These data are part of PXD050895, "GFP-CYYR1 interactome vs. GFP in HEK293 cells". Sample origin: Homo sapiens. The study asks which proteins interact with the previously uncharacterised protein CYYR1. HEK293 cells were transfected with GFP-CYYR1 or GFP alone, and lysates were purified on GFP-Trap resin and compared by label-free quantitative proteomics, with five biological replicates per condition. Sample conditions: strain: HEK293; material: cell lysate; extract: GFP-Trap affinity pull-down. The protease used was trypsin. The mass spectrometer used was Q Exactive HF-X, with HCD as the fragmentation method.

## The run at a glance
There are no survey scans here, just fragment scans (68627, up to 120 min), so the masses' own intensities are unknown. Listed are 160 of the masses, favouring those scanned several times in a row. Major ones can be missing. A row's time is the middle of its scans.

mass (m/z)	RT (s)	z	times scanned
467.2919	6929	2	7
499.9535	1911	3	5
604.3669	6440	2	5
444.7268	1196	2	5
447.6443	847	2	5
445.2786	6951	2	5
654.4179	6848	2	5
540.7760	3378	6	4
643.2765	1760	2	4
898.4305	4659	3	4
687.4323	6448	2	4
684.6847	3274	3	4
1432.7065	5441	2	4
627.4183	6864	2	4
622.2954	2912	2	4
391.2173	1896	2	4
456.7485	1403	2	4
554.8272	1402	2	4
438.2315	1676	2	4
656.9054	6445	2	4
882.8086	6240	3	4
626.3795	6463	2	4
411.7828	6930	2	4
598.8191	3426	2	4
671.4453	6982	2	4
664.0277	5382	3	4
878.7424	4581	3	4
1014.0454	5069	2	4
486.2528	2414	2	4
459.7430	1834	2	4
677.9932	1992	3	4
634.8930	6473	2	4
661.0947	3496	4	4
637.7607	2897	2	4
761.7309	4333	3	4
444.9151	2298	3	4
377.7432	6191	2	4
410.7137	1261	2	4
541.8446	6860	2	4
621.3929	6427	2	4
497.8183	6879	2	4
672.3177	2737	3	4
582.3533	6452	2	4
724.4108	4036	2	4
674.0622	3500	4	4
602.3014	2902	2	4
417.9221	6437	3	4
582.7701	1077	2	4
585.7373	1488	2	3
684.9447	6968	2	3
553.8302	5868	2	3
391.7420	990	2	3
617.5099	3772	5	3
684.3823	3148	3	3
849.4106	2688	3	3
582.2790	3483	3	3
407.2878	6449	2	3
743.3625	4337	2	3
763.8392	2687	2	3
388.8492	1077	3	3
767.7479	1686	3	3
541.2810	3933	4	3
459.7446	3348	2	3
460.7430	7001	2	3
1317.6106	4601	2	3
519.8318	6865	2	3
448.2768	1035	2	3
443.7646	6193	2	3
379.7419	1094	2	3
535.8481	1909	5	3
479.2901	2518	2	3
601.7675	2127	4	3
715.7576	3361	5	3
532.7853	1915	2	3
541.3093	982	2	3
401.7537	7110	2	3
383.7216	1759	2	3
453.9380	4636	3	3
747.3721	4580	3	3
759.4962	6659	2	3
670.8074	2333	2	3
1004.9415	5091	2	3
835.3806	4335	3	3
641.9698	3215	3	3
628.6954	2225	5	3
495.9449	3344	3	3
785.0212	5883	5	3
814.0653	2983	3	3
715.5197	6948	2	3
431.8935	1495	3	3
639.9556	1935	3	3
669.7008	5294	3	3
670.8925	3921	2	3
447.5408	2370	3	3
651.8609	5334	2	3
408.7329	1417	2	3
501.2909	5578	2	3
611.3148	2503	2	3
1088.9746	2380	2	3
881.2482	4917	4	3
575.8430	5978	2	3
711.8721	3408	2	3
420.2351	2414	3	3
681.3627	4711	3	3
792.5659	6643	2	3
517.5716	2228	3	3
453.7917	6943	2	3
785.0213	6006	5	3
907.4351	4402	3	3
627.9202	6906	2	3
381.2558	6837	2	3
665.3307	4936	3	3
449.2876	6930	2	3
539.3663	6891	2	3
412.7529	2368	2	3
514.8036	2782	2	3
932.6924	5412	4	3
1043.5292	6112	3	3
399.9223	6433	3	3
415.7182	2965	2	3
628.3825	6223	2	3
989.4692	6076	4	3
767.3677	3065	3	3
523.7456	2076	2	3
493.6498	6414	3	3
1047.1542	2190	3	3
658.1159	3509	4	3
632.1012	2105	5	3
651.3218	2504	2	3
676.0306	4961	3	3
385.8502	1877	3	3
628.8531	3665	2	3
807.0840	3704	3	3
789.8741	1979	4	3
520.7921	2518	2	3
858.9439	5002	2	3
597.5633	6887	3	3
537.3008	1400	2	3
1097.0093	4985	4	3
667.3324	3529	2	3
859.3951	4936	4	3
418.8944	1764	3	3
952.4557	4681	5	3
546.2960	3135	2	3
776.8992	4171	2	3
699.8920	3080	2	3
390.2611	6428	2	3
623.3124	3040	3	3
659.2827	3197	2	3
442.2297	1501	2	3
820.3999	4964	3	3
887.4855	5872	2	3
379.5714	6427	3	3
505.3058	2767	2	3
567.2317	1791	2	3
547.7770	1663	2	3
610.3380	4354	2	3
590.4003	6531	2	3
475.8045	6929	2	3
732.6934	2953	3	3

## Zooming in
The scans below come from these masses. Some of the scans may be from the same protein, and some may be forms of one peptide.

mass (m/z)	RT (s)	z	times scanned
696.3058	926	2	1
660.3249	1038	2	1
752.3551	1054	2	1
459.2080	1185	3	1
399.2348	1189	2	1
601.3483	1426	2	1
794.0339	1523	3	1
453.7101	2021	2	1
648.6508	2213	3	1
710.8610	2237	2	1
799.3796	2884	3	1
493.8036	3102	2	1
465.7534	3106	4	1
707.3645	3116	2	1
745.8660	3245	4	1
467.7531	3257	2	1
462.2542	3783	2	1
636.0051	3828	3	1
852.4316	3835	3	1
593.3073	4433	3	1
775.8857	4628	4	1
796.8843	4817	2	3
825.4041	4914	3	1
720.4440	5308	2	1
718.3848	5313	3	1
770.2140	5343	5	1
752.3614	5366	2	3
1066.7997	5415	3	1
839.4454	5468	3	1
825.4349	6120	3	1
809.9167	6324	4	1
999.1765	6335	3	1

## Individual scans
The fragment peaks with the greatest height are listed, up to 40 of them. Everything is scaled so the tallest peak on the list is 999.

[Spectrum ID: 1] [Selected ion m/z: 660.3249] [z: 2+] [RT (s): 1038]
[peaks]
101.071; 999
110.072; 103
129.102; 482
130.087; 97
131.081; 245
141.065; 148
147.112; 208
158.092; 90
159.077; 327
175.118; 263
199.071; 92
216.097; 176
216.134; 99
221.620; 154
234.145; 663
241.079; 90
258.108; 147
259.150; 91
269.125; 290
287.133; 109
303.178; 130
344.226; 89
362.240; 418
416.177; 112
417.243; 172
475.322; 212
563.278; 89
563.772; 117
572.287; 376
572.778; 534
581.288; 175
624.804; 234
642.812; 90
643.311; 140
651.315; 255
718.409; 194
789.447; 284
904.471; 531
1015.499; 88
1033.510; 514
Matched peaks: 147.112 = y1 +K, 234.145 = y2 +S, 362.240 = y3 +K, 475.322 = y4 +I, 718.409 = y6 +NE, 789.447 = y7 +A, 904.471 = y8 +D, 1033.510 = y9 +E, 581.288 = y10^2+ +Q, 624.804 = y11^2+ +S, 159.077 = b2 +AS, 287.133 = b3 +Q, 416.177 = b4 +E, 129.102 = y1-H2O, 130.087 = y1-NH3, 216.134 = y2-H2O, 344.226 = y3-H2O, 1015.499 = y9-H2O, 572.287 = y10-H2O^2+, 572.778 = y10-NH3^2+, 141.065 = b2-H2O, 269.125 = b3-H2O, 131.081 = a2, 651.315 = precursor-H2O^2+, 216.097 = int. SQ, 258.108 = int. QE, 101.071 = imm. Q
Best candidate: ASQEDANEIKSK, 0.99

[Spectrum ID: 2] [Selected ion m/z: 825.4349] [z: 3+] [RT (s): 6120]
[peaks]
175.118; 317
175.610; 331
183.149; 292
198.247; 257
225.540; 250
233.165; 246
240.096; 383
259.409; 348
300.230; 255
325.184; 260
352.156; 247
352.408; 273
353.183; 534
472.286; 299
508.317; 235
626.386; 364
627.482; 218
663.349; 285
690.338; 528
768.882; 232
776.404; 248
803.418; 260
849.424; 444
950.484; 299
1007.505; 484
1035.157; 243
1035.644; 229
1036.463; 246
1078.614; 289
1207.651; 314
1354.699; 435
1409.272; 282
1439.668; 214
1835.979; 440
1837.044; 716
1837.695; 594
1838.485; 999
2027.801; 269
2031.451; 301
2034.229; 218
Matched peaks: 690.338 = y6, 803.418 = y7 +I, 950.484 = y8 +F, 1007.505 = y9 +G, 240.096 = b2 +[Gln->pyro-Glu]-QQ, 353.183 = b3 +L, 1078.614 = b9, 1207.651 = b10 +E, 1354.699 = b11 +M[Oxidation], 325.184 = a3
Best candidate: [Gln->pyro-Glu]-QQLLTLRELEM[Oxidation]IGFIENNVSK, 0.90

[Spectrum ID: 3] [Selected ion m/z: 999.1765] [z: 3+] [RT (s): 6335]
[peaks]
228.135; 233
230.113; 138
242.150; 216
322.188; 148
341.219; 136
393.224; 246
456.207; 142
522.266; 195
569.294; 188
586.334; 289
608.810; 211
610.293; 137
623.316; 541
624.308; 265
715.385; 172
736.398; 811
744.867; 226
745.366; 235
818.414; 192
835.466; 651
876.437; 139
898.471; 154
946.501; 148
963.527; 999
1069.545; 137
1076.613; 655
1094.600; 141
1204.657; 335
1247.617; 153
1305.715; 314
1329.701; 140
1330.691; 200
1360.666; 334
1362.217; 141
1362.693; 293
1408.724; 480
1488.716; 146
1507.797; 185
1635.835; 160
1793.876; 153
Matched peaks: 322.188 = y2 +FR, 393.224 = y3 +A, 522.266 = y4 +E, 623.316 = y5 +T, 736.398 = y6 +L, 835.466 = y7 +V, 963.527 = y8 +Q, 1076.613 = y9 +L, 1204.657 = y10 +Q, 1305.715 = y11 +T, 1408.724 = y12 +C, 1507.797 = y13 +V, 1635.835 = y14 +Q, 1362.217 = y23^2+, 1360.666 = b12, 1488.716 = b13 +Q, 744.867 = b13^2+, 946.501 = y8-NH3, 228.135 = int. QV, 230.113 = int. TQ, 242.150 = int. QL, 341.219 = int. IQV, 745.366 = b13^2+ 13C
Best candidate: SANPAM[Oxidation]QLDRFIQVCTQLQVLTEAFR, 0.99

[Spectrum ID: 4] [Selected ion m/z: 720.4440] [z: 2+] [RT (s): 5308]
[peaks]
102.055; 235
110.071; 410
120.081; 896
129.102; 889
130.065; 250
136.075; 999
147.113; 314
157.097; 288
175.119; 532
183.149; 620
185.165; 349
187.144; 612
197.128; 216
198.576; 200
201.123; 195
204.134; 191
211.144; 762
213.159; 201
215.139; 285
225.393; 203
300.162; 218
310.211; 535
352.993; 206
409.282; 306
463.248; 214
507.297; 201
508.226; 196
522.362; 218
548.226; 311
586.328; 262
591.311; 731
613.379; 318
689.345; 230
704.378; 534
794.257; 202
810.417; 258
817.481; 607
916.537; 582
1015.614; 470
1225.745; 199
Matched peaks: 147.113 = y1 +K, 204.134 = y2 +G, 463.248 = y5 +TGT, 591.311 = y7 +GA, 817.481 = y9 +IL, 916.537 = y10 +V, 1015.614 = y11 +V, 1225.745 = y13 +PL, 613.379 = y13^2+, 215.139 = b2 +TL, 129.102 = y1-H2O, 197.128 = b2-H2O, 187.144 = a2, 310.211 = int. PLV, 409.282 = int. PLVV, 522.362 = int. PLVVI
Best candidate: TLPLVVILGATGTGK, 0.99

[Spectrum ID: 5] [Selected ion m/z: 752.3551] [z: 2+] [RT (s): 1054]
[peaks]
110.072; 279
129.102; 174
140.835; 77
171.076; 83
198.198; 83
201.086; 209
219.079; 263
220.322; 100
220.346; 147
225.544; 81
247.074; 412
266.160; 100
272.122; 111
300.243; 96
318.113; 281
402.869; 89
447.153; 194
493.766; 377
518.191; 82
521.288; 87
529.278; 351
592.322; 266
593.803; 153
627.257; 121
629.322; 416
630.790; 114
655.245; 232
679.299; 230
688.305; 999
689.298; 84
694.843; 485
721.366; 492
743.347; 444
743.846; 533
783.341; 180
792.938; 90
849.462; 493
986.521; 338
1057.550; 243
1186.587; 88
Matched peaks: 521.288 = y4, 592.322 = y5 +A, 721.366 = y6 +E, 849.462 = y7 +K, 986.521 = y8 +H, 493.766 = y8^2+, 1057.550 = y9 +A, 529.278 = y9^2+, 1186.587 = y10 +E, 593.803 = y10^2+, 629.322 = y11^2+ +A, 694.843 = y12^2+ +M, 247.074 = b2 +DM, 318.113 = b3 +A, 447.153 = b4 +E, 518.191 = b5 +A, 655.245 = b6 +H, 783.341 = b7 +K, 679.299 = b12^2+, 129.102 = y1-H2O, 219.079 = a2, 627.257 = a6, 743.347 = precursor-H2O^2+, 743.846 = precursor-NH3^2+, 201.086 = int. AE, 266.160 = int. HK, 272.122 = int. AEA, 110.072 = imm. H
Best candidate: DMAEAHKEAMSRK, 0.99

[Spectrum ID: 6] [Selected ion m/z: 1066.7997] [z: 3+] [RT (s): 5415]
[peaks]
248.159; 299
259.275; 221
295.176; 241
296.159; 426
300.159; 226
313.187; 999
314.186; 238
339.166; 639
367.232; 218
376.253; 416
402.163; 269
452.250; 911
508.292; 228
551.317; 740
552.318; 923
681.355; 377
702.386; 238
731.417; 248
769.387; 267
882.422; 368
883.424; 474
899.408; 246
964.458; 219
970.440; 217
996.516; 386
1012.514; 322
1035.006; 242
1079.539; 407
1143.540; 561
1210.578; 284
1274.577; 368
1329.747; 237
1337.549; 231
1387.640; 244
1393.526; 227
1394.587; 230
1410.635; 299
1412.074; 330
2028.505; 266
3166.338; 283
Matched peaks: 248.159 = y2 +TK, 376.253 = y3 +K, 769.387 = y6 +MFD, 883.424 = y7 +N, 996.516 = y8 +I, 1143.540 = y9 +M[Oxidation], 296.159 = b3 +[Gln->pyro-Glu]-QAL
Best candidate: [Gln->pyro-Glu]-QALVNCNWSSFNDETCLM[Oxidation]M[Oxidation]INMFDKTK, 0.85

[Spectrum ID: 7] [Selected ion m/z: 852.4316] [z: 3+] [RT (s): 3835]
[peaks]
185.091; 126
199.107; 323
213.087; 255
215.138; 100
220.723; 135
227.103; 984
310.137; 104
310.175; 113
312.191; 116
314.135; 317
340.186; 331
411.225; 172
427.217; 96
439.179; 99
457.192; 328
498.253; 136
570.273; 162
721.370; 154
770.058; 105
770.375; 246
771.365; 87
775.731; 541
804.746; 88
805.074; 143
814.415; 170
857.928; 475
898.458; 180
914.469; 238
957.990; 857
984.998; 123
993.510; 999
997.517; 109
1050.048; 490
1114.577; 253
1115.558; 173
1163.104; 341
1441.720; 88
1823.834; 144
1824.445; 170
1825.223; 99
Matched peaks: 310.175 = y2 +YK, 411.225 = y3 +T, 770.375 = y7, 898.458 = y8 +K, 997.517 = y9 +V, 1441.720 = y13, 721.370 = y13^2+, 814.415 = y14^2+ +W, 857.928 = y15^2+ +S, 914.469 = y16^2+ +L, 957.990 = y17^2+ +S, 993.510 = y18^2+ +A, 1050.048 = y19^2+ +I, 1114.577 = y20^2+ +E, 1163.104 = y21^2+ +P, 775.731 = y21^3+, 804.746 = y22^3+ +S, 457.192 = b4, 570.273 = b5 +I, 984.998 = y18-NH3^2+, 213.087 = b2-H2O, 310.137 = b3-H2O, 439.179 = b4-H2O, 771.365 = b14-NH3^2+, 185.091 = int. SP, 199.107 = int. PE-CO, 227.103 = int. PE, 314.135 = int. SPE, 340.186 = int. PEI, 427.217 = int. SPEI, 498.253 = int. PEIAS, 805.074 = y22^3+ 13C
Best candidate: [Acetyl]-TSPEIASLSWGQMKVKGSNTTYK, 0.99

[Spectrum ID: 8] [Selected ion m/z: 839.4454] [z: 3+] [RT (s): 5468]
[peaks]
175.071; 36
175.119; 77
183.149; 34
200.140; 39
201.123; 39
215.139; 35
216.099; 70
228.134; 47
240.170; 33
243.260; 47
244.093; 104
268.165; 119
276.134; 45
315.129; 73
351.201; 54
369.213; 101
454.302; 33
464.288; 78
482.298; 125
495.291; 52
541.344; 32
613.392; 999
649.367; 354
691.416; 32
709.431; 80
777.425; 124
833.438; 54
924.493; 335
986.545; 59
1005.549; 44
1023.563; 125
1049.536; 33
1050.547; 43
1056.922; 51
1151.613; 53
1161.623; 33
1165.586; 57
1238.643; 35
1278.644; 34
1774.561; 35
Matched peaks: 175.119 = y1 +R, 649.367 = y5, 777.425 = y6 +Q, 924.493 = y7 +F, 1023.563 = y8 +V, 1151.613 = y9 +Q, 1238.643 = y10 +S, 175.071 = b2 +SS, 1050.547 = b11, 1165.586 = b12 +D, 1005.549 = y8-H2O, 244.093 = b3-H2O, 315.129 = b4-H2O, 833.438 = precursor-H2O^3+, 200.140 = int. QV-CO, 201.123 = int. LS, 215.139 = int. TL, 216.099 = int. SQ, 228.134 = int. QV, 276.134 = int. FQ, 369.213 = int. SAPL
Best candidate: SSSAPLIHGLSDLSQVFQPYTLR, 0.90

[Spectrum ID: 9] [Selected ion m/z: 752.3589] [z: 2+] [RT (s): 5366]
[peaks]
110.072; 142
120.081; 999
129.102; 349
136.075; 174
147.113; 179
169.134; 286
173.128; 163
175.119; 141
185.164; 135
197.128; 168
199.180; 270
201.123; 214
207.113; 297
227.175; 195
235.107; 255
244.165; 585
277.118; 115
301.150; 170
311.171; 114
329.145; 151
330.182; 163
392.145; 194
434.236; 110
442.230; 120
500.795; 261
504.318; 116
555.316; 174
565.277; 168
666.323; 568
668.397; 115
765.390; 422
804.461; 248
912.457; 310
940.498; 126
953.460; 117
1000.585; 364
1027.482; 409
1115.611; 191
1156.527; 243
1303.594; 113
Matched peaks: 175.119 = y1 +R, 434.236 = y4 +TAS, 565.277 = y5 +M, 666.323 = y6 +T, 765.390 = y7 +V, 912.457 = y8 +F, 1027.482 = y9 +D, 1156.527 = y10 +E, 1303.594 = y11 +F, 201.123 = b2 +LS, 330.182 = b3-H2O, 173.128 = a2, 207.113 = int. SF-CO, 235.107 = int. SF, 277.118 = int. FE, 392.145 = int. FED, 120.081 = imm. F
Best candidate: LSFEDFVTMTASR, 0.99

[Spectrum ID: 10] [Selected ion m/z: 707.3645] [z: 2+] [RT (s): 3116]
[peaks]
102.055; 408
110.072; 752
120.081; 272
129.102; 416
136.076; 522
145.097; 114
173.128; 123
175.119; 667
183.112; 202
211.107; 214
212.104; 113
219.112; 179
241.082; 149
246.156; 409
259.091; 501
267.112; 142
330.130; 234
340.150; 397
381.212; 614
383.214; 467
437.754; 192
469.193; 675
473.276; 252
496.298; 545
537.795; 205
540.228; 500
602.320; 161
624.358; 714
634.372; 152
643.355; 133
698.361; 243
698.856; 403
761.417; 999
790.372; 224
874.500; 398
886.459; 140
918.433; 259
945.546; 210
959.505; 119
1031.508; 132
Matched peaks: 175.119 = y1 +R, 246.156 = y2 +A, 383.214 = y3 +H, 496.298 = y4 +L, 624.358 = y5 +Q, 761.417 = y6 +H, 381.212 = y6^2+, 874.500 = y7 +L, 437.754 = y7^2+, 945.546 = y8 +A, 473.276 = y8^2+, 537.795 = y9^2+ +E, 602.320 = y10^2+ +E, 211.107 = b2 +[Gln->pyro-Glu]-QV, 340.150 = b3 +E, 469.193 = b4 +E, 540.228 = b5 +A, 790.372 = b7 +LH, 918.433 = b8 +Q, 1031.508 = b9 +L, 183.112 = a2, 698.361 = precursor-H2O^2+, 698.856 = precursor-NH3^2+, 241.082 = int. EE-H2O, 259.091 = int. EE, 330.130 = int. EEA, 102.055 = imm. E, 110.072 = imm. H
Best candidate: [Gln->pyro-Glu]-QVEEALHQLHAR, 0.99

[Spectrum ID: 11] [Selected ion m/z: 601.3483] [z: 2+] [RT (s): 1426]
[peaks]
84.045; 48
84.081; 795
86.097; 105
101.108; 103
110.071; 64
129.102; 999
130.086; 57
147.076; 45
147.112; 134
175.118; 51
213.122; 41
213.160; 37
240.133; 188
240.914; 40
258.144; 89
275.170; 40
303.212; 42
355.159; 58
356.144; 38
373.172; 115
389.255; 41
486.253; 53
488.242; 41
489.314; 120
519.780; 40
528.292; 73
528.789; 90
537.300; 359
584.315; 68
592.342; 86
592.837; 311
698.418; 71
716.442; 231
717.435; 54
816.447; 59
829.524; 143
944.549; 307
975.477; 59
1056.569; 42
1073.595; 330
Matched peaks: 147.112 = y1 +K, 303.212 = y2 +R, 489.314 = y4 +SV, 716.442 = y6 +NL, 829.524 = y7 +I, 944.549 = y8 +D, 1073.595 = y9 +E, 537.300 = y9^2+, 258.144 = b2 +KE, 373.172 = b3 +D, 486.253 = b4 +I, 528.292 = b9^2+, 129.102 = y1-H2O, 130.086 = y1-NH3, 698.418 = y6-H2O, 1056.569 = y9-NH3, 528.789 = y9-NH3^2+, 240.133 = b2-H2O, 355.159 = b3-H2O, 356.144 = b3-NH3, 519.780 = b9-NH3^2+, 101.108 = a1, 592.342 = precursor-H2O^2+, 592.837 = precursor-NH3^2+, 84.045 = imm. E-H2O, 84.081 = imm. K-NH3, 86.097 = imm. L/I
Best candidate: KEDINLSVRK, 0.99

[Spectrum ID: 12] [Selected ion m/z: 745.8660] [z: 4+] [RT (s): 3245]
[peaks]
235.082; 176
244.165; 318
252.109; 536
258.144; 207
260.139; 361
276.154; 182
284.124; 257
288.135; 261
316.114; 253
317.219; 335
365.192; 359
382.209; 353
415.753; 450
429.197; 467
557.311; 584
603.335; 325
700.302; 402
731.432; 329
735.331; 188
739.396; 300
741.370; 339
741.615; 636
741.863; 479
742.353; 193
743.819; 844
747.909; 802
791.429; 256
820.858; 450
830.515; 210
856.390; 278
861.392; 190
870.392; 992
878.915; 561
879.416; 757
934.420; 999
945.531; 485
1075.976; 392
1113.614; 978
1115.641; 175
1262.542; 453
Matched peaks: 276.154 = y2 +EK, 603.335 = y5 +EVV, 731.432 = y6 +K, 415.753 = y7^2+ +V, 945.531 = y8 +D, 1113.614 = y10 +PA, 557.311 = y10^2+, 747.909 = y14^2+, 791.429 = y15^2+ +S, 288.135 = b2 +TW, 1262.542 = b10, 700.302 = b11^2+ +H, 743.819 = b12^2+ +S, 820.858 = b14^2+ +PG, 870.392 = b15^2+ +V, 934.420 = b16^2+ +Q, 1075.976 = b19^2+ +PAD, 258.144 = y2-H2O, 739.396 = y14-NH3^2+, 861.392 = b15-H2O^2+, 260.139 = a2, 741.370 = precursor-H2O^4+, 741.615 = precursor-NH3^4+, 284.124 = int. PAD, 382.209 = int. PGVQ, 741.863 = precursor-NH3^4+ 13C
Best candidate: TWDWRETGTEHSPGVQPADVKEVVEK, 0.90

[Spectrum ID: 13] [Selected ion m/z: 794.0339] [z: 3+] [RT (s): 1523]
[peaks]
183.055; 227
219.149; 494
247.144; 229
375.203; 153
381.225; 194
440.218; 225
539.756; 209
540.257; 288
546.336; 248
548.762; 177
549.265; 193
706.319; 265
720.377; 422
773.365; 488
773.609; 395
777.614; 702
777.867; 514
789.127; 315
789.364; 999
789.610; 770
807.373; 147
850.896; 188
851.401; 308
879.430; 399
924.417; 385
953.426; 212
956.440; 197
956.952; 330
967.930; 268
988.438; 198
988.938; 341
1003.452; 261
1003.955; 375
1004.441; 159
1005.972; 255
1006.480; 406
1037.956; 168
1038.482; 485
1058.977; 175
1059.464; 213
Matched peaks: 381.225 = y3 +PHK, 720.377 = y6 +PQN, 924.417 = y16^2+, 967.930 = y17^2+ +S, 1003.452 = y18^2+ +A, 247.144 = b2 +VF, 375.203 = b3 +Q, 1058.977 = y19-NH3^2+, 219.149 = a2, 1003.955 = y18^2+ 13C
Best candidate: VFQASPEDHEKYGGDPQNPHK, 0.90

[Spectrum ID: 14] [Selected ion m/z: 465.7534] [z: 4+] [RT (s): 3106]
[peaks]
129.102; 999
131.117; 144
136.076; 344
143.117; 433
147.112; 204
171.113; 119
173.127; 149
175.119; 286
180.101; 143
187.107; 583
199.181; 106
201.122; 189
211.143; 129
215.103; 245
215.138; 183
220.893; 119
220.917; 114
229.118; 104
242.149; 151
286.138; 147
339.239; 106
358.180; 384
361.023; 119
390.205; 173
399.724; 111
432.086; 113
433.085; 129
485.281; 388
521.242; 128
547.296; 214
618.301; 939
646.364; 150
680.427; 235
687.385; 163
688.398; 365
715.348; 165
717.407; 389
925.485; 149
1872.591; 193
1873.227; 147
Matched peaks: 175.119 = y1 +R, 171.113 = b2 +AV, 143.117 = a2
Best candidate: AVMKQVEEALHQLHAR, 0.45

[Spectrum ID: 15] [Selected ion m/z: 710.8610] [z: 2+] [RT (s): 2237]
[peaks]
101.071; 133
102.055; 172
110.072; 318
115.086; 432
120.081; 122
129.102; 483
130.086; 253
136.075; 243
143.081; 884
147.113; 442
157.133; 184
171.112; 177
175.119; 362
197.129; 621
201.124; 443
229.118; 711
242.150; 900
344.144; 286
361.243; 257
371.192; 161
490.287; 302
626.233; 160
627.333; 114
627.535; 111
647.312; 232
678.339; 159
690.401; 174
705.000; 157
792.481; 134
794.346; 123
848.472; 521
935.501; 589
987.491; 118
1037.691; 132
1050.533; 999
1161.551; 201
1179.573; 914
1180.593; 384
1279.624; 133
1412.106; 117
Matched peaks: 147.113 = y1 +K, 361.243 = y3 +TI, 490.287 = y4 +E, 690.401 = y6 +TV, 848.472 = y8 +GT, 935.501 = y9 +S, 1050.533 = y10 +D, 1179.573 = y11 +E, 143.081 = b2 +AA, 242.150 = b3 +V, 371.192 = b4 +E, 129.102 = y1-H2O, 130.086 = y1-NH3, 115.086 = a2, 171.112 = int. AV, 201.124 = int. TV, 229.118 = int. VE, 344.144 = int. VED, 102.055 = imm. E
Best candidate: AAVEDSGTTVETIK, 0.99

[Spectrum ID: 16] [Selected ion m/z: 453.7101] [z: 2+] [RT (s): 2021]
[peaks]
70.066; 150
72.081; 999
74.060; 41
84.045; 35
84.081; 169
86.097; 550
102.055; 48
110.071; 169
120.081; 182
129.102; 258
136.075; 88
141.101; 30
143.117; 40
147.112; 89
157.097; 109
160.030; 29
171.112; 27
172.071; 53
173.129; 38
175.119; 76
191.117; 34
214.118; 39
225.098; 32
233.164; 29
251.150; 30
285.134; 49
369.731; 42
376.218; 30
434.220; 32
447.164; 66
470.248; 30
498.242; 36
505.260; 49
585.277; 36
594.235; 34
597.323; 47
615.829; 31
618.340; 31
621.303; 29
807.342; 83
Matched peaks: 447.164 = y4, 594.235 = y5 +F, 807.342 = y8 +GGV, 157.097 = b2 +VG, 214.118 = b3 +G, 597.323 = b6 +VFH, 129.102 = a2, 225.098 = int. HS, 285.134 = int. FH, 72.081 = imm. V, 74.060 = imm. T, 110.071 = imm. H, 120.081 = imm. F
Best candidate: VGGVFHSTC, 0.99

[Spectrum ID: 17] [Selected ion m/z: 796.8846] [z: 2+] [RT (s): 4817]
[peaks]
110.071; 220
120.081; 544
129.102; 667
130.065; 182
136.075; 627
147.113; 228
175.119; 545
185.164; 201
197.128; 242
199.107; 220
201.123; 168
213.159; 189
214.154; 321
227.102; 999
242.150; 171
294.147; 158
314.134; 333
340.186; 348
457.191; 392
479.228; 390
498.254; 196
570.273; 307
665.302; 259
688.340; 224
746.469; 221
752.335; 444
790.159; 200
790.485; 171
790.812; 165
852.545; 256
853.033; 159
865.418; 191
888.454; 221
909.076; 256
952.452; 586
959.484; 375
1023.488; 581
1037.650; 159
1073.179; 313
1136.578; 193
Matched peaks: 147.113 = y1 +K, 294.147 = y2 +M[Oxidation], 479.228 = y4 +GQ, 665.302 = y5 +W, 752.335 = y6 +S, 865.418 = y7 +L, 952.452 = y8 +S, 1023.488 = y9 +A, 1136.578 = y10 +I, 457.191 = b4, 570.273 = b5 +I, 129.102 = y1-H2O, 688.340 = y6-CH4SO, 888.454 = y8-CH4SO, 959.484 = y9-CH4SO, 314.134 = int. SPE, 340.186 = int. PEI, 498.254 = int. PEIAS
Best candidate: [Acetyl]-TSPEIASLSWGQM[Oxidation]K, 0.99

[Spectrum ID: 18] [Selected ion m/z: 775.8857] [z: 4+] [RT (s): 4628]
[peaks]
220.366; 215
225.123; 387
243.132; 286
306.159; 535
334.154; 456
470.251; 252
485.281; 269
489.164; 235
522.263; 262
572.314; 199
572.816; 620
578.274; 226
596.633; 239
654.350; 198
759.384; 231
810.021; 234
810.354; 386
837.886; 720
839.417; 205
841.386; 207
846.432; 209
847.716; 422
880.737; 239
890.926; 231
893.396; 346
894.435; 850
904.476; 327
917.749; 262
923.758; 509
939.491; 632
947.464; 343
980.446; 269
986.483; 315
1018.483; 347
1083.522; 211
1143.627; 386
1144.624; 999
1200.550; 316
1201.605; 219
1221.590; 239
Matched peaks: 904.476 = y7, 894.435 = y16^2+, 596.633 = y16^3+, 489.164 = b4, 1200.550 = b11
Best candidate: [Acetyl]-MDEAVGDLKQALPCVAESPTVHVEVHQR, 0.50

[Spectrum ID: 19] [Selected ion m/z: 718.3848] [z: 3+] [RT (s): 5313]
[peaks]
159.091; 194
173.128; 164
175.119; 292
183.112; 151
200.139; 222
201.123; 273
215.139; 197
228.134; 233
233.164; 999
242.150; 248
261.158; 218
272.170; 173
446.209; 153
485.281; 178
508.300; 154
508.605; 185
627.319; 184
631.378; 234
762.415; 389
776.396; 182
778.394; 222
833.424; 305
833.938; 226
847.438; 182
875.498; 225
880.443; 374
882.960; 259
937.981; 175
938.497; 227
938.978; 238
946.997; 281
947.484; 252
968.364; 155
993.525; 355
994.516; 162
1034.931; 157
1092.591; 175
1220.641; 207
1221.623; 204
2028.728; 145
Matched peaks: 880.443 = y7, 993.525 = y8 +L, 1092.591 = y9 +V, 1220.641 = y10 +Q, 833.424 = y14^2+, 882.960 = y15^2+ +V, 946.997 = y16^2+ +Q, 261.158 = b2 +FI, 937.981 = y16-H2O^2+, 994.516 = y17-H2O^2+, 233.164 = a2
Best candidate: FIQVCTQLQVLTEAFREK, 0.90

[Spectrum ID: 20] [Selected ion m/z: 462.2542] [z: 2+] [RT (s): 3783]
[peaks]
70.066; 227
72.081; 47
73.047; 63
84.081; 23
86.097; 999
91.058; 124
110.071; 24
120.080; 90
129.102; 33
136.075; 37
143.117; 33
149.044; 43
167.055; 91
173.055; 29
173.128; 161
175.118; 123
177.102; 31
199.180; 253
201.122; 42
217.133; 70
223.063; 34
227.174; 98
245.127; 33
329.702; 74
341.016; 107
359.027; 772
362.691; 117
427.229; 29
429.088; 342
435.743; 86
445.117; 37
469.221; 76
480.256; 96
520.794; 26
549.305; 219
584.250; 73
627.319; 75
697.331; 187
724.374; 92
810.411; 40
Matched peaks: 175.118 = y1 +R, 469.221 = y3 +MY, 584.250 = y4 +D, 697.331 = y5 +L, 810.411 = y6 +L, 227.174 = b2 +LL, 199.180 = a2, 86.097 = imm. L/I, 136.075 = imm. Y
Best candidate: LLLDMYR, 0.98

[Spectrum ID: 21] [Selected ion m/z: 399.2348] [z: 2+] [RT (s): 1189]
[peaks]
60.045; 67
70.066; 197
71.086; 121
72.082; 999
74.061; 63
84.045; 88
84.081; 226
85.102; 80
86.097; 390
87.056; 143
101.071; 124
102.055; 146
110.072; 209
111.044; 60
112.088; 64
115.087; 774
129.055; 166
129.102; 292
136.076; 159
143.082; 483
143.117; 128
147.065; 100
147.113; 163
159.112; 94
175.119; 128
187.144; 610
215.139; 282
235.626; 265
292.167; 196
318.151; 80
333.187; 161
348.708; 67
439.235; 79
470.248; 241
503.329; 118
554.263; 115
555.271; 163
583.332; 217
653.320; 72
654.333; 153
Matched peaks: 175.119 = y1 +R, 333.187 = y3 +GT, 470.248 = y4 +H, 235.626 = y4^2+, 583.332 = y5 +L, 292.167 = y5^2+, 348.708 = y6^2+ +L, 215.139 = b2 +TL, 74.061 = a1, 187.144 = a2, 86.097 = imm. L/I, 110.072 = imm. H, 112.088 = imm. R-NH3
Best candidate: TLLHGTR, 0.80

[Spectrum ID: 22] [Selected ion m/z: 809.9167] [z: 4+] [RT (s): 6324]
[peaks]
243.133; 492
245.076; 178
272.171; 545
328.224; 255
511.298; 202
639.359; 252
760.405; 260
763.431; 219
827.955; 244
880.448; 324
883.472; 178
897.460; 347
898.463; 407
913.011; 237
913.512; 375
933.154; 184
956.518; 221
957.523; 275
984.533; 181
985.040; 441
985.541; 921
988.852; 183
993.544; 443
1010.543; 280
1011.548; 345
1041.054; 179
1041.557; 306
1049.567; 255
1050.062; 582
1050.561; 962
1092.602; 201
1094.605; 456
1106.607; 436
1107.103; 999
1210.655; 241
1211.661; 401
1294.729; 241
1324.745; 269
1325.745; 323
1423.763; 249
Against scan 19, this peptide measures about 1083.51 Da heavier. Shared peaks include that scan's y7, y8 and y9.
Matched peaks: 880.448 = y7, 993.544 = y8 +L, 1092.602 = y9 +V, 956.518 = y24^3+, 988.852 = y25^3+ +P, 1050.561 = y27^3+ +AN
Best candidate: SANPAMQLDRFIQVCTQLQVLTEAFREK, 0.60

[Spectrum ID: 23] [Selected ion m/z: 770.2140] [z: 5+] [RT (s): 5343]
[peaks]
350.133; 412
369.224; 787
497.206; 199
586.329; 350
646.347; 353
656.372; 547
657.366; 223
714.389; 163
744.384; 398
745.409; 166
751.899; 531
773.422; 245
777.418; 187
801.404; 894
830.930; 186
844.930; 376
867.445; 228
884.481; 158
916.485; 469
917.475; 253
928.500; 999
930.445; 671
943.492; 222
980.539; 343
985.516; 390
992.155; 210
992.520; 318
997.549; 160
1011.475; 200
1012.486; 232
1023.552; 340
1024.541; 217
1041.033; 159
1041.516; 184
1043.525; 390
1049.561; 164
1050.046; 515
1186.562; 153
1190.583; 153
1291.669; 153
Matched peaks: 656.372 = y6, 884.481 = y8 +LD, 997.549 = y9 +L, 916.485 = y17^2+, 1023.552 = y19^2+ +TL, 928.500 = y25^3+, 1291.669 = b11, 646.347 = b11^2+, 751.899 = b13^2+ +PN, 844.930 = b14^2+ +W, 867.445 = b23^3+, 980.539 = y9-NH3, 943.492 = b16-NH3^2+
Best candidate: IELFGRPHNVQPNWITLGNQLDGIHLLDPDVVAR, 0.90

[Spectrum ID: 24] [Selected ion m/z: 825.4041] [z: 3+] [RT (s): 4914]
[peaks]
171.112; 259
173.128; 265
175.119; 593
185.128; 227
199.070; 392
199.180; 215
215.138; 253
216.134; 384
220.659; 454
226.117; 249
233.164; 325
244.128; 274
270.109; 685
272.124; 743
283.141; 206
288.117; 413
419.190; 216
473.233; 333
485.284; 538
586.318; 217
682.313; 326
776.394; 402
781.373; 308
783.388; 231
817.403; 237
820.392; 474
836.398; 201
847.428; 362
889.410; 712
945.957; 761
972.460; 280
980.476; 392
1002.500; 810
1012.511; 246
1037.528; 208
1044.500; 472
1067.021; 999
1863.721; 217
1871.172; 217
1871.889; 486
Matched peaks: 175.119 = y1 +R, 682.313 = y6, 781.373 = y7 +V, 980.476 = y17^2+, 1044.500 = y18^2+ +Q, 288.117 = b3 +DTA, 847.428 = b15^2+, 1012.511 = y18-CH4SO^2+, 199.070 = b2-H2O, 270.109 = b3-H2O
Best candidate: DTAVQGNIRLSFEDFVTM[Oxidation]TASR, 0.90

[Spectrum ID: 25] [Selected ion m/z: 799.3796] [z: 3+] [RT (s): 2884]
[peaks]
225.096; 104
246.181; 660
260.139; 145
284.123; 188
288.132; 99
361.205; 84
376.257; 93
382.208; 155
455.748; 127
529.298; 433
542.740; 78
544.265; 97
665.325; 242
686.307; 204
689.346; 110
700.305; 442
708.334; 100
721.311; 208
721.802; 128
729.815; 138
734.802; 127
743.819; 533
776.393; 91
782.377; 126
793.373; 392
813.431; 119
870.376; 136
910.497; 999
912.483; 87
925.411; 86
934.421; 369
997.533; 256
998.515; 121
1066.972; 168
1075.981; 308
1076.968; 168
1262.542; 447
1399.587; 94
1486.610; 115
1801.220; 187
Against scan 12, this peptide measures about 584.32 Da lighter. The peaks in common include scan 12's b2, b10, b11^2+, b12^2+, b15^2+, b16^2+ and b19^2+. Shifted by that mass, divided by the ion's charge: that scan's y8 to 361.205 (y3 here), y10 to 529.298 (y5 here), y14^2+ to 455.748 (y9^2+ here).
Matched peaks: 246.181 = y2 +VK, 361.205 = y3 +D, 529.298 = y5 +PA, 813.431 = y8 +GVQ, 910.497 = y9 +P, 455.748 = y9^2+, 997.533 = y10 +S, 665.325 = y18^3+, 288.132 = b2 +TW, 1262.542 = b10, 1399.587 = b11 +H, 700.305 = b11^2+, 1486.610 = b12 +S, 743.819 = b12^2+, 870.376 = b15^2+ +PGV, 934.421 = b16^2+ +Q, 1075.981 = b19^2+ +PAD, 734.802 = b12-H2O^2+, 925.411 = b16-H2O^2+, 1066.972 = b19-H2O^2+, 260.139 = a2, 793.373 = precursor-H2O^3+, 225.096 = int. HS, 284.123 = int. PAD, 382.208 = int. PGVQ
Best candidate: TWDWRETGTEHSPGVQPADVK, 0.90

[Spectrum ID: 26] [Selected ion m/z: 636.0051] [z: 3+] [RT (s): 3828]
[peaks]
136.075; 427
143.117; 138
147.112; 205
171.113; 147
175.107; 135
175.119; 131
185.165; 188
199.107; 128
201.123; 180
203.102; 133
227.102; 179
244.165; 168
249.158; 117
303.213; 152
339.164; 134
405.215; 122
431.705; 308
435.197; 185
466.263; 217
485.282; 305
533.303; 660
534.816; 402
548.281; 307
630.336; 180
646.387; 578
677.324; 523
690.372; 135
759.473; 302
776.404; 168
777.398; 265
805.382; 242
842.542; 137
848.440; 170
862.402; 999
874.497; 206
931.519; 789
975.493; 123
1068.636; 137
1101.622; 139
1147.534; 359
Matched peaks: 147.112 = y1 +K, 303.213 = y2 +R, 533.303 = y4 +TE, 646.387 = y5 +L, 759.473 = y6 +L, 874.497 = y7 +D, 931.519 = y8 +G, 466.263 = y8^2+, 1101.622 = y10 +GL, 435.197 = b3 +RYD, 548.281 = b4 +L, 677.324 = b5 +E, 339.164 = b5^2+, 805.382 = b6 +Q, 862.402 = b7 +G, 431.705 = b7^2+, 975.493 = b8 +L, 1147.534 = b10 +GD, 143.117 = int. GL-CO, 171.113 = int. GL, 136.075 = imm. Y
Best candidate: RYDLEQGLGDLLTERK, 0.99

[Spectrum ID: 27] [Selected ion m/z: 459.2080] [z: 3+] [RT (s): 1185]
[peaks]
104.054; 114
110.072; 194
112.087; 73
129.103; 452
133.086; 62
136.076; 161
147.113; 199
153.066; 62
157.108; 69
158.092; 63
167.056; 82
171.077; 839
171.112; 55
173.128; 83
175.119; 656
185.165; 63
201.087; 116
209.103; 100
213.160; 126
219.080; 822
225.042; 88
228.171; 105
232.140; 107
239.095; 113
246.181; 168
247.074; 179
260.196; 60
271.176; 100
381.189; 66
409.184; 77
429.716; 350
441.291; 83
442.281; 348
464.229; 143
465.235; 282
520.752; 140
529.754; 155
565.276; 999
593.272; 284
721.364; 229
Compared with scan 5, this peptide measures about 128.09 Da lighter. The peaks in common include that scan's b2. Moved by the same mass, divided by the ion's charge: scan 5's y5 to 464.229 (y4 here), y6 to 593.272 (y5 here), y7 to 721.364 (y6 here), y8^2+ to 429.716 (y7^2+ here), y9^2+ to 465.235 (y8^2+ here).
Matched peaks: 175.119 = y1 +R, 464.229 = y4 +AMS, 593.272 = y5 +E, 721.364 = y6 +K, 429.716 = y7^2+ +H, 465.235 = y8^2+ +A, 529.754 = y9^2+ +E, 565.276 = y10^2+ +A, 247.074 = b2 +DM, 157.108 = y1-H2O, 158.092 = y1-NH3, 520.752 = y9-H2O^2+, 219.080 = a2, 201.087 = int. AE, 209.103 = int. AH, 409.184 = int. AEAH, 104.054 = imm. M, 110.072 = imm. H, 112.087 = imm. R-NH3
Best candidate: DMAEAHKEAMSR, 0.99

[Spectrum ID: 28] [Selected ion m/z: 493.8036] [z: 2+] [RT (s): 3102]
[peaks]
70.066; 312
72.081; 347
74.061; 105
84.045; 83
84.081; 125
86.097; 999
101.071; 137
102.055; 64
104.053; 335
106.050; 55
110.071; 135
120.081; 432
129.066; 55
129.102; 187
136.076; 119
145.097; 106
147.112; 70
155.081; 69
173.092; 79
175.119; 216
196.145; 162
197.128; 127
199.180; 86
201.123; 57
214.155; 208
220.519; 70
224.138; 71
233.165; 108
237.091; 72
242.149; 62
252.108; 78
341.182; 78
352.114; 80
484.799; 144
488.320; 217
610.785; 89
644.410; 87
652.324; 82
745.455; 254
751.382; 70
Matched peaks: 175.119 = y1 +R, 488.320 = y4 +SIL, 644.410 = y6 +GV, 745.455 = y7 +T, 242.149 = b2 +QI, 224.138 = b2-H2O, 101.071 = a1, 214.155 = a2, 484.799 = precursor-H2O^2+, 201.123 = int. SI, 72.081 = imm. V, 74.061 = imm. T, 84.045 = imm. Q-NH3, 86.097 = imm. L/I
Best candidate: QITGVSILR, 0.99

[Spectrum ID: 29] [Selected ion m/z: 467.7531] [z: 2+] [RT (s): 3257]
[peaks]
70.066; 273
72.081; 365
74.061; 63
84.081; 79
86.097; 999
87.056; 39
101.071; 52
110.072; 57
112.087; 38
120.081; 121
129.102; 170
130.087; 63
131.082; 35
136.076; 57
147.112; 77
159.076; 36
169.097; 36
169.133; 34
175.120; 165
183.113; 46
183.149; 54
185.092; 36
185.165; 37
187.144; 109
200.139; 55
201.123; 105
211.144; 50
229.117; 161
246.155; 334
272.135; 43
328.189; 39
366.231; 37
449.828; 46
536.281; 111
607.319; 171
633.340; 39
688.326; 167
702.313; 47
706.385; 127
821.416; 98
Matched peaks: 175.120 = y1 +R, 536.281 = y4 +FVD, 607.319 = y5 +A, 706.385 = y6 +V, 821.416 = y7 +D, 229.117 = b2 +ID, 328.189 = b3 +V, 272.135 = y2-H2O, 201.123 = a2, 72.081 = imm. V, 86.097 = imm. L/I, 112.087 = imm. R-NH3, 120.081 = imm. F
Best candidate: IDVAFVDR, 0.99

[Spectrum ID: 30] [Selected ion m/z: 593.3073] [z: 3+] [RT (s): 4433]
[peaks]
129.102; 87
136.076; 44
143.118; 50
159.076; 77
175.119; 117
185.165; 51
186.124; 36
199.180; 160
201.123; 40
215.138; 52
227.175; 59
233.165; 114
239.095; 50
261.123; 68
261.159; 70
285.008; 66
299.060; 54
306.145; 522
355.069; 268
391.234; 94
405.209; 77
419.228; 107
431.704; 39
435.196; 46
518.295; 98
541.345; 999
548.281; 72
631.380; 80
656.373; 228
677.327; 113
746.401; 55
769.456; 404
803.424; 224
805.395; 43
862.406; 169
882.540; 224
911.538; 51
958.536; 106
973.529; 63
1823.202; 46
Compared with scan 26, this peptide measures about 128.09 Da lighter. Shared peaks include scan 26's b3, b4, b5, b6, b7 and b7^2+. Moved by the same mass: that scan's y2 to 175.119 (y1 here), y4 to 405.209 (y3 here), y5 to 518.295 (y4 here), y6 to 631.380 (y5 here), y7 to 746.401 (y6 here).
Matched peaks: 175.119 = y1 +R, 405.209 = y3 +TE, 518.295 = y4 +L, 631.380 = y5 +L, 746.401 = y6 +D, 803.424 = y7 +G, 973.529 = y9 +GL, 435.196 = b3 +RYD, 548.281 = b4 +L, 677.327 = b5 +E, 805.395 = b6 +Q, 862.406 = b7 +G, 431.704 = b7^2+, 136.076 = imm. Y
Best candidate: RYDLEQGLGDLLTER, 0.99

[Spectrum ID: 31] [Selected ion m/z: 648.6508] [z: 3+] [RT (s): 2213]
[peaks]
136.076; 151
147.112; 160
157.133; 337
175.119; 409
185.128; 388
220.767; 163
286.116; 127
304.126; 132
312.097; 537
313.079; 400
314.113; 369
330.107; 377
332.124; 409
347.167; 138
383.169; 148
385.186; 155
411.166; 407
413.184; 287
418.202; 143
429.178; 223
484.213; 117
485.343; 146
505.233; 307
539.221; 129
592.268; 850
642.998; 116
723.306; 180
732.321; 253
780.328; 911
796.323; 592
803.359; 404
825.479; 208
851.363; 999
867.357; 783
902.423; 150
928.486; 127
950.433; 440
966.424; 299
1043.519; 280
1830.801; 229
Matched peaks: 147.112 = y1 +K, 485.343 = y4 +PKI, 825.479 = y7 +PEN, 928.486 = y8 +C, 1043.519 = y9 +D, 185.128 = b2 +IA, 157.133 = a2
Best candidate: IAAESSENVDCPENPKIK, 0.90

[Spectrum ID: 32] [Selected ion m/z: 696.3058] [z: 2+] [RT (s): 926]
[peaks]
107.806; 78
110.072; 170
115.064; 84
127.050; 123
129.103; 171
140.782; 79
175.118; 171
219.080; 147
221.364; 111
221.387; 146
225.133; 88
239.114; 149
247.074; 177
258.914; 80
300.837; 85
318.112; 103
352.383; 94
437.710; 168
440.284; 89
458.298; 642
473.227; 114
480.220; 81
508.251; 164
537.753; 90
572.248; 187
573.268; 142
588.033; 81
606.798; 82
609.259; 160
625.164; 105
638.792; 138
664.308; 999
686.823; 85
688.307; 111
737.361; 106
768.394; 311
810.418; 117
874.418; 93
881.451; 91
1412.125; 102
Compared with scan 27, the neutral mass is about 15.99 Da heavier. Recurring here: that scan's b2 and y1. Moved by the same mass, divided by the ion's charge: scan 27's y4 to 480.220, y5 to 609.259, y6 to 737.361, y7^2+ to 437.710, y8^2+ to 473.227.
Matched peaks: 175.118 = y1 +R, 480.220 = y4 +AM[Oxidation]S, 609.259 = y5 +E, 737.361 = y6 +K, 874.418 = y7 +H, 437.710 = y7^2+, 473.227 = y8^2+ +A, 537.753 = y9^2+ +E, 573.268 = y10^2+ +A, 638.792 = y11^2+ +M, 247.074 = b2 +DM, 318.112 = b3 +A, 810.418 = y7-CH4SO, 881.451 = y8-CH4SO, 219.080 = a2, 664.308 = precursor-CH4SO^2+, 110.072 = imm. H
Best candidate: DMAEAHKEAM[Oxidation]SR, 0.99

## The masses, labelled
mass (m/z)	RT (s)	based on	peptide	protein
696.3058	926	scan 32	DMAEAHKEAM[Oxidation]SR	PSMD9
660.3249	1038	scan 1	ASQEDANEIKSK	RNF20
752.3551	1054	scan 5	DMAEAHKEAMSRK	PSMD9
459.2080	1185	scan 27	DMAEAHKEAMSR	PSMD9
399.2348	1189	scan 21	TLLHGTR (uncertain)	RNF20, if the peptide is right
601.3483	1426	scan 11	KEDINLSVRK	TRIP13
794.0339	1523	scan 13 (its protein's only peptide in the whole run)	VFQASPEDHEKYGGDPQNPHK	MRPL30 (rests on one peptide)
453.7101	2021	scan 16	VGGVFHSTC	AAMDC
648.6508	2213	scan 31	IAAESSENVDCPENPKIK	LRRFIP1
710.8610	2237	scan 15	AAVEDSGTTVETIK	RNF20
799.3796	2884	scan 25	TWDWRETGTEHSPGVQPADVK	AAMDC
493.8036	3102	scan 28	QITGVSILR	UCKL1
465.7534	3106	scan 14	AVMKQVEEALHQLHAR (only a guess)	PSMD9, if the peptide is right
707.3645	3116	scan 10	[Gln->pyro-Glu]-QVEEALHQLHAR	PSMD9
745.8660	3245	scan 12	TWDWRETGTEHSPGVQPADVKEVVEK	AAMDC
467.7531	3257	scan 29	IDVAFVDR	TRIP13
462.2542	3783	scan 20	LLLDMYR	RNF20 (or a close relative)
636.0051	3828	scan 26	RYDLEQGLGDLLTERK	RNF20
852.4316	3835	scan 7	[Acetyl]-TSPEIASLSWGQMKVKGSNTTYK	AAMDC
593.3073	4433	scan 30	RYDLEQGLGDLLTER	RNF20
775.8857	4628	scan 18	[Acetyl]-MDEAVGDLKQALPCVAESPTVHVEVHQR (only a guess)	TRIP13, if the peptide is right
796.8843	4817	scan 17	[Acetyl]-TSPEIASLSWGQM[Oxidation]K	AAMDC
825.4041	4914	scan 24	DTAVQGNIRLSFEDFVTM[Oxidation]TASR	PEF1
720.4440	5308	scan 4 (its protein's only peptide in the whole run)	TLPLVVILGATGTGK	TRIT1 (rests on one peptide)
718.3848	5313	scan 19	FIQVCTQLQVLTEAFREK	PEF1
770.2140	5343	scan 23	IELFGRPHNVQPNWITLGNQLDGIHLLDPDVVAR	METTL3
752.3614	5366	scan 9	LSFEDFVTMTASR	PEF1
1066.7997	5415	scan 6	[Gln->pyro-Glu]-QALVNCNWSSFNDETCLM[Oxidation]M[Oxidation]INMFDKTK	PEF1
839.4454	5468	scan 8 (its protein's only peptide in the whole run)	SSSAPLIHGLSDLSQVFQPYTLR	PABIR2 (rests on one peptide)
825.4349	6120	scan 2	[Gln->pyro-Glu]-QQLLTLRELEM[Oxidation]IGFIENNVSK	TRIP13
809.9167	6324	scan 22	SANPAMQLDRFIQVCTQLQVLTEAFREK (uncertain)	PEF1, if the peptide is right
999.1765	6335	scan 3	SANPAM[Oxidation]QLDRFIQVCTQLQVLTEAFR	PEF1

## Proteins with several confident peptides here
- Scans 1, 15, 20, 26 and 30: 5 peptides of E3 ubiquitin-protein ligase BRE1A (RNF20, Q5VTR2). These scans cover residues 23-36, 110-125, 552-563 and 645-651 of its 975 residues. 1 of the peptides could also come from a close relative. Scan 21 may belong here too.
- Scans 2, 11 and 29: 3 peptides of Pachytene checkpoint protein 2 homolog (TRIP13, Q15645). These scans cover residues 35-44, 305-312 and 348-368 of its 432 residues. Scan 18 may belong here too.
- Scans 3, 6, 9, 19 and 24: 5 peptides of Peflin (PEF1, Q9UBV8). These scans cover residues 141-167 and 233-282 of its 284 residues. Scan 22 may belong here too.
- Scans 5, 10, 27 and 32: 3 peptides of 26S proteasome non-ATPase regulatory subunit 9 (PSMD9, O00233). These scans cover residues 92-103 and 111-123 of its 223 residues. Scan 14 may belong here too.
- Scans 7, 12, 16, 17 and 25: 5 peptides of Mth938 domain-containing protein (AAMDC, Q9H7C9). These scans cover residues 2-24, 35-60 and 114-122 of its 122 residues.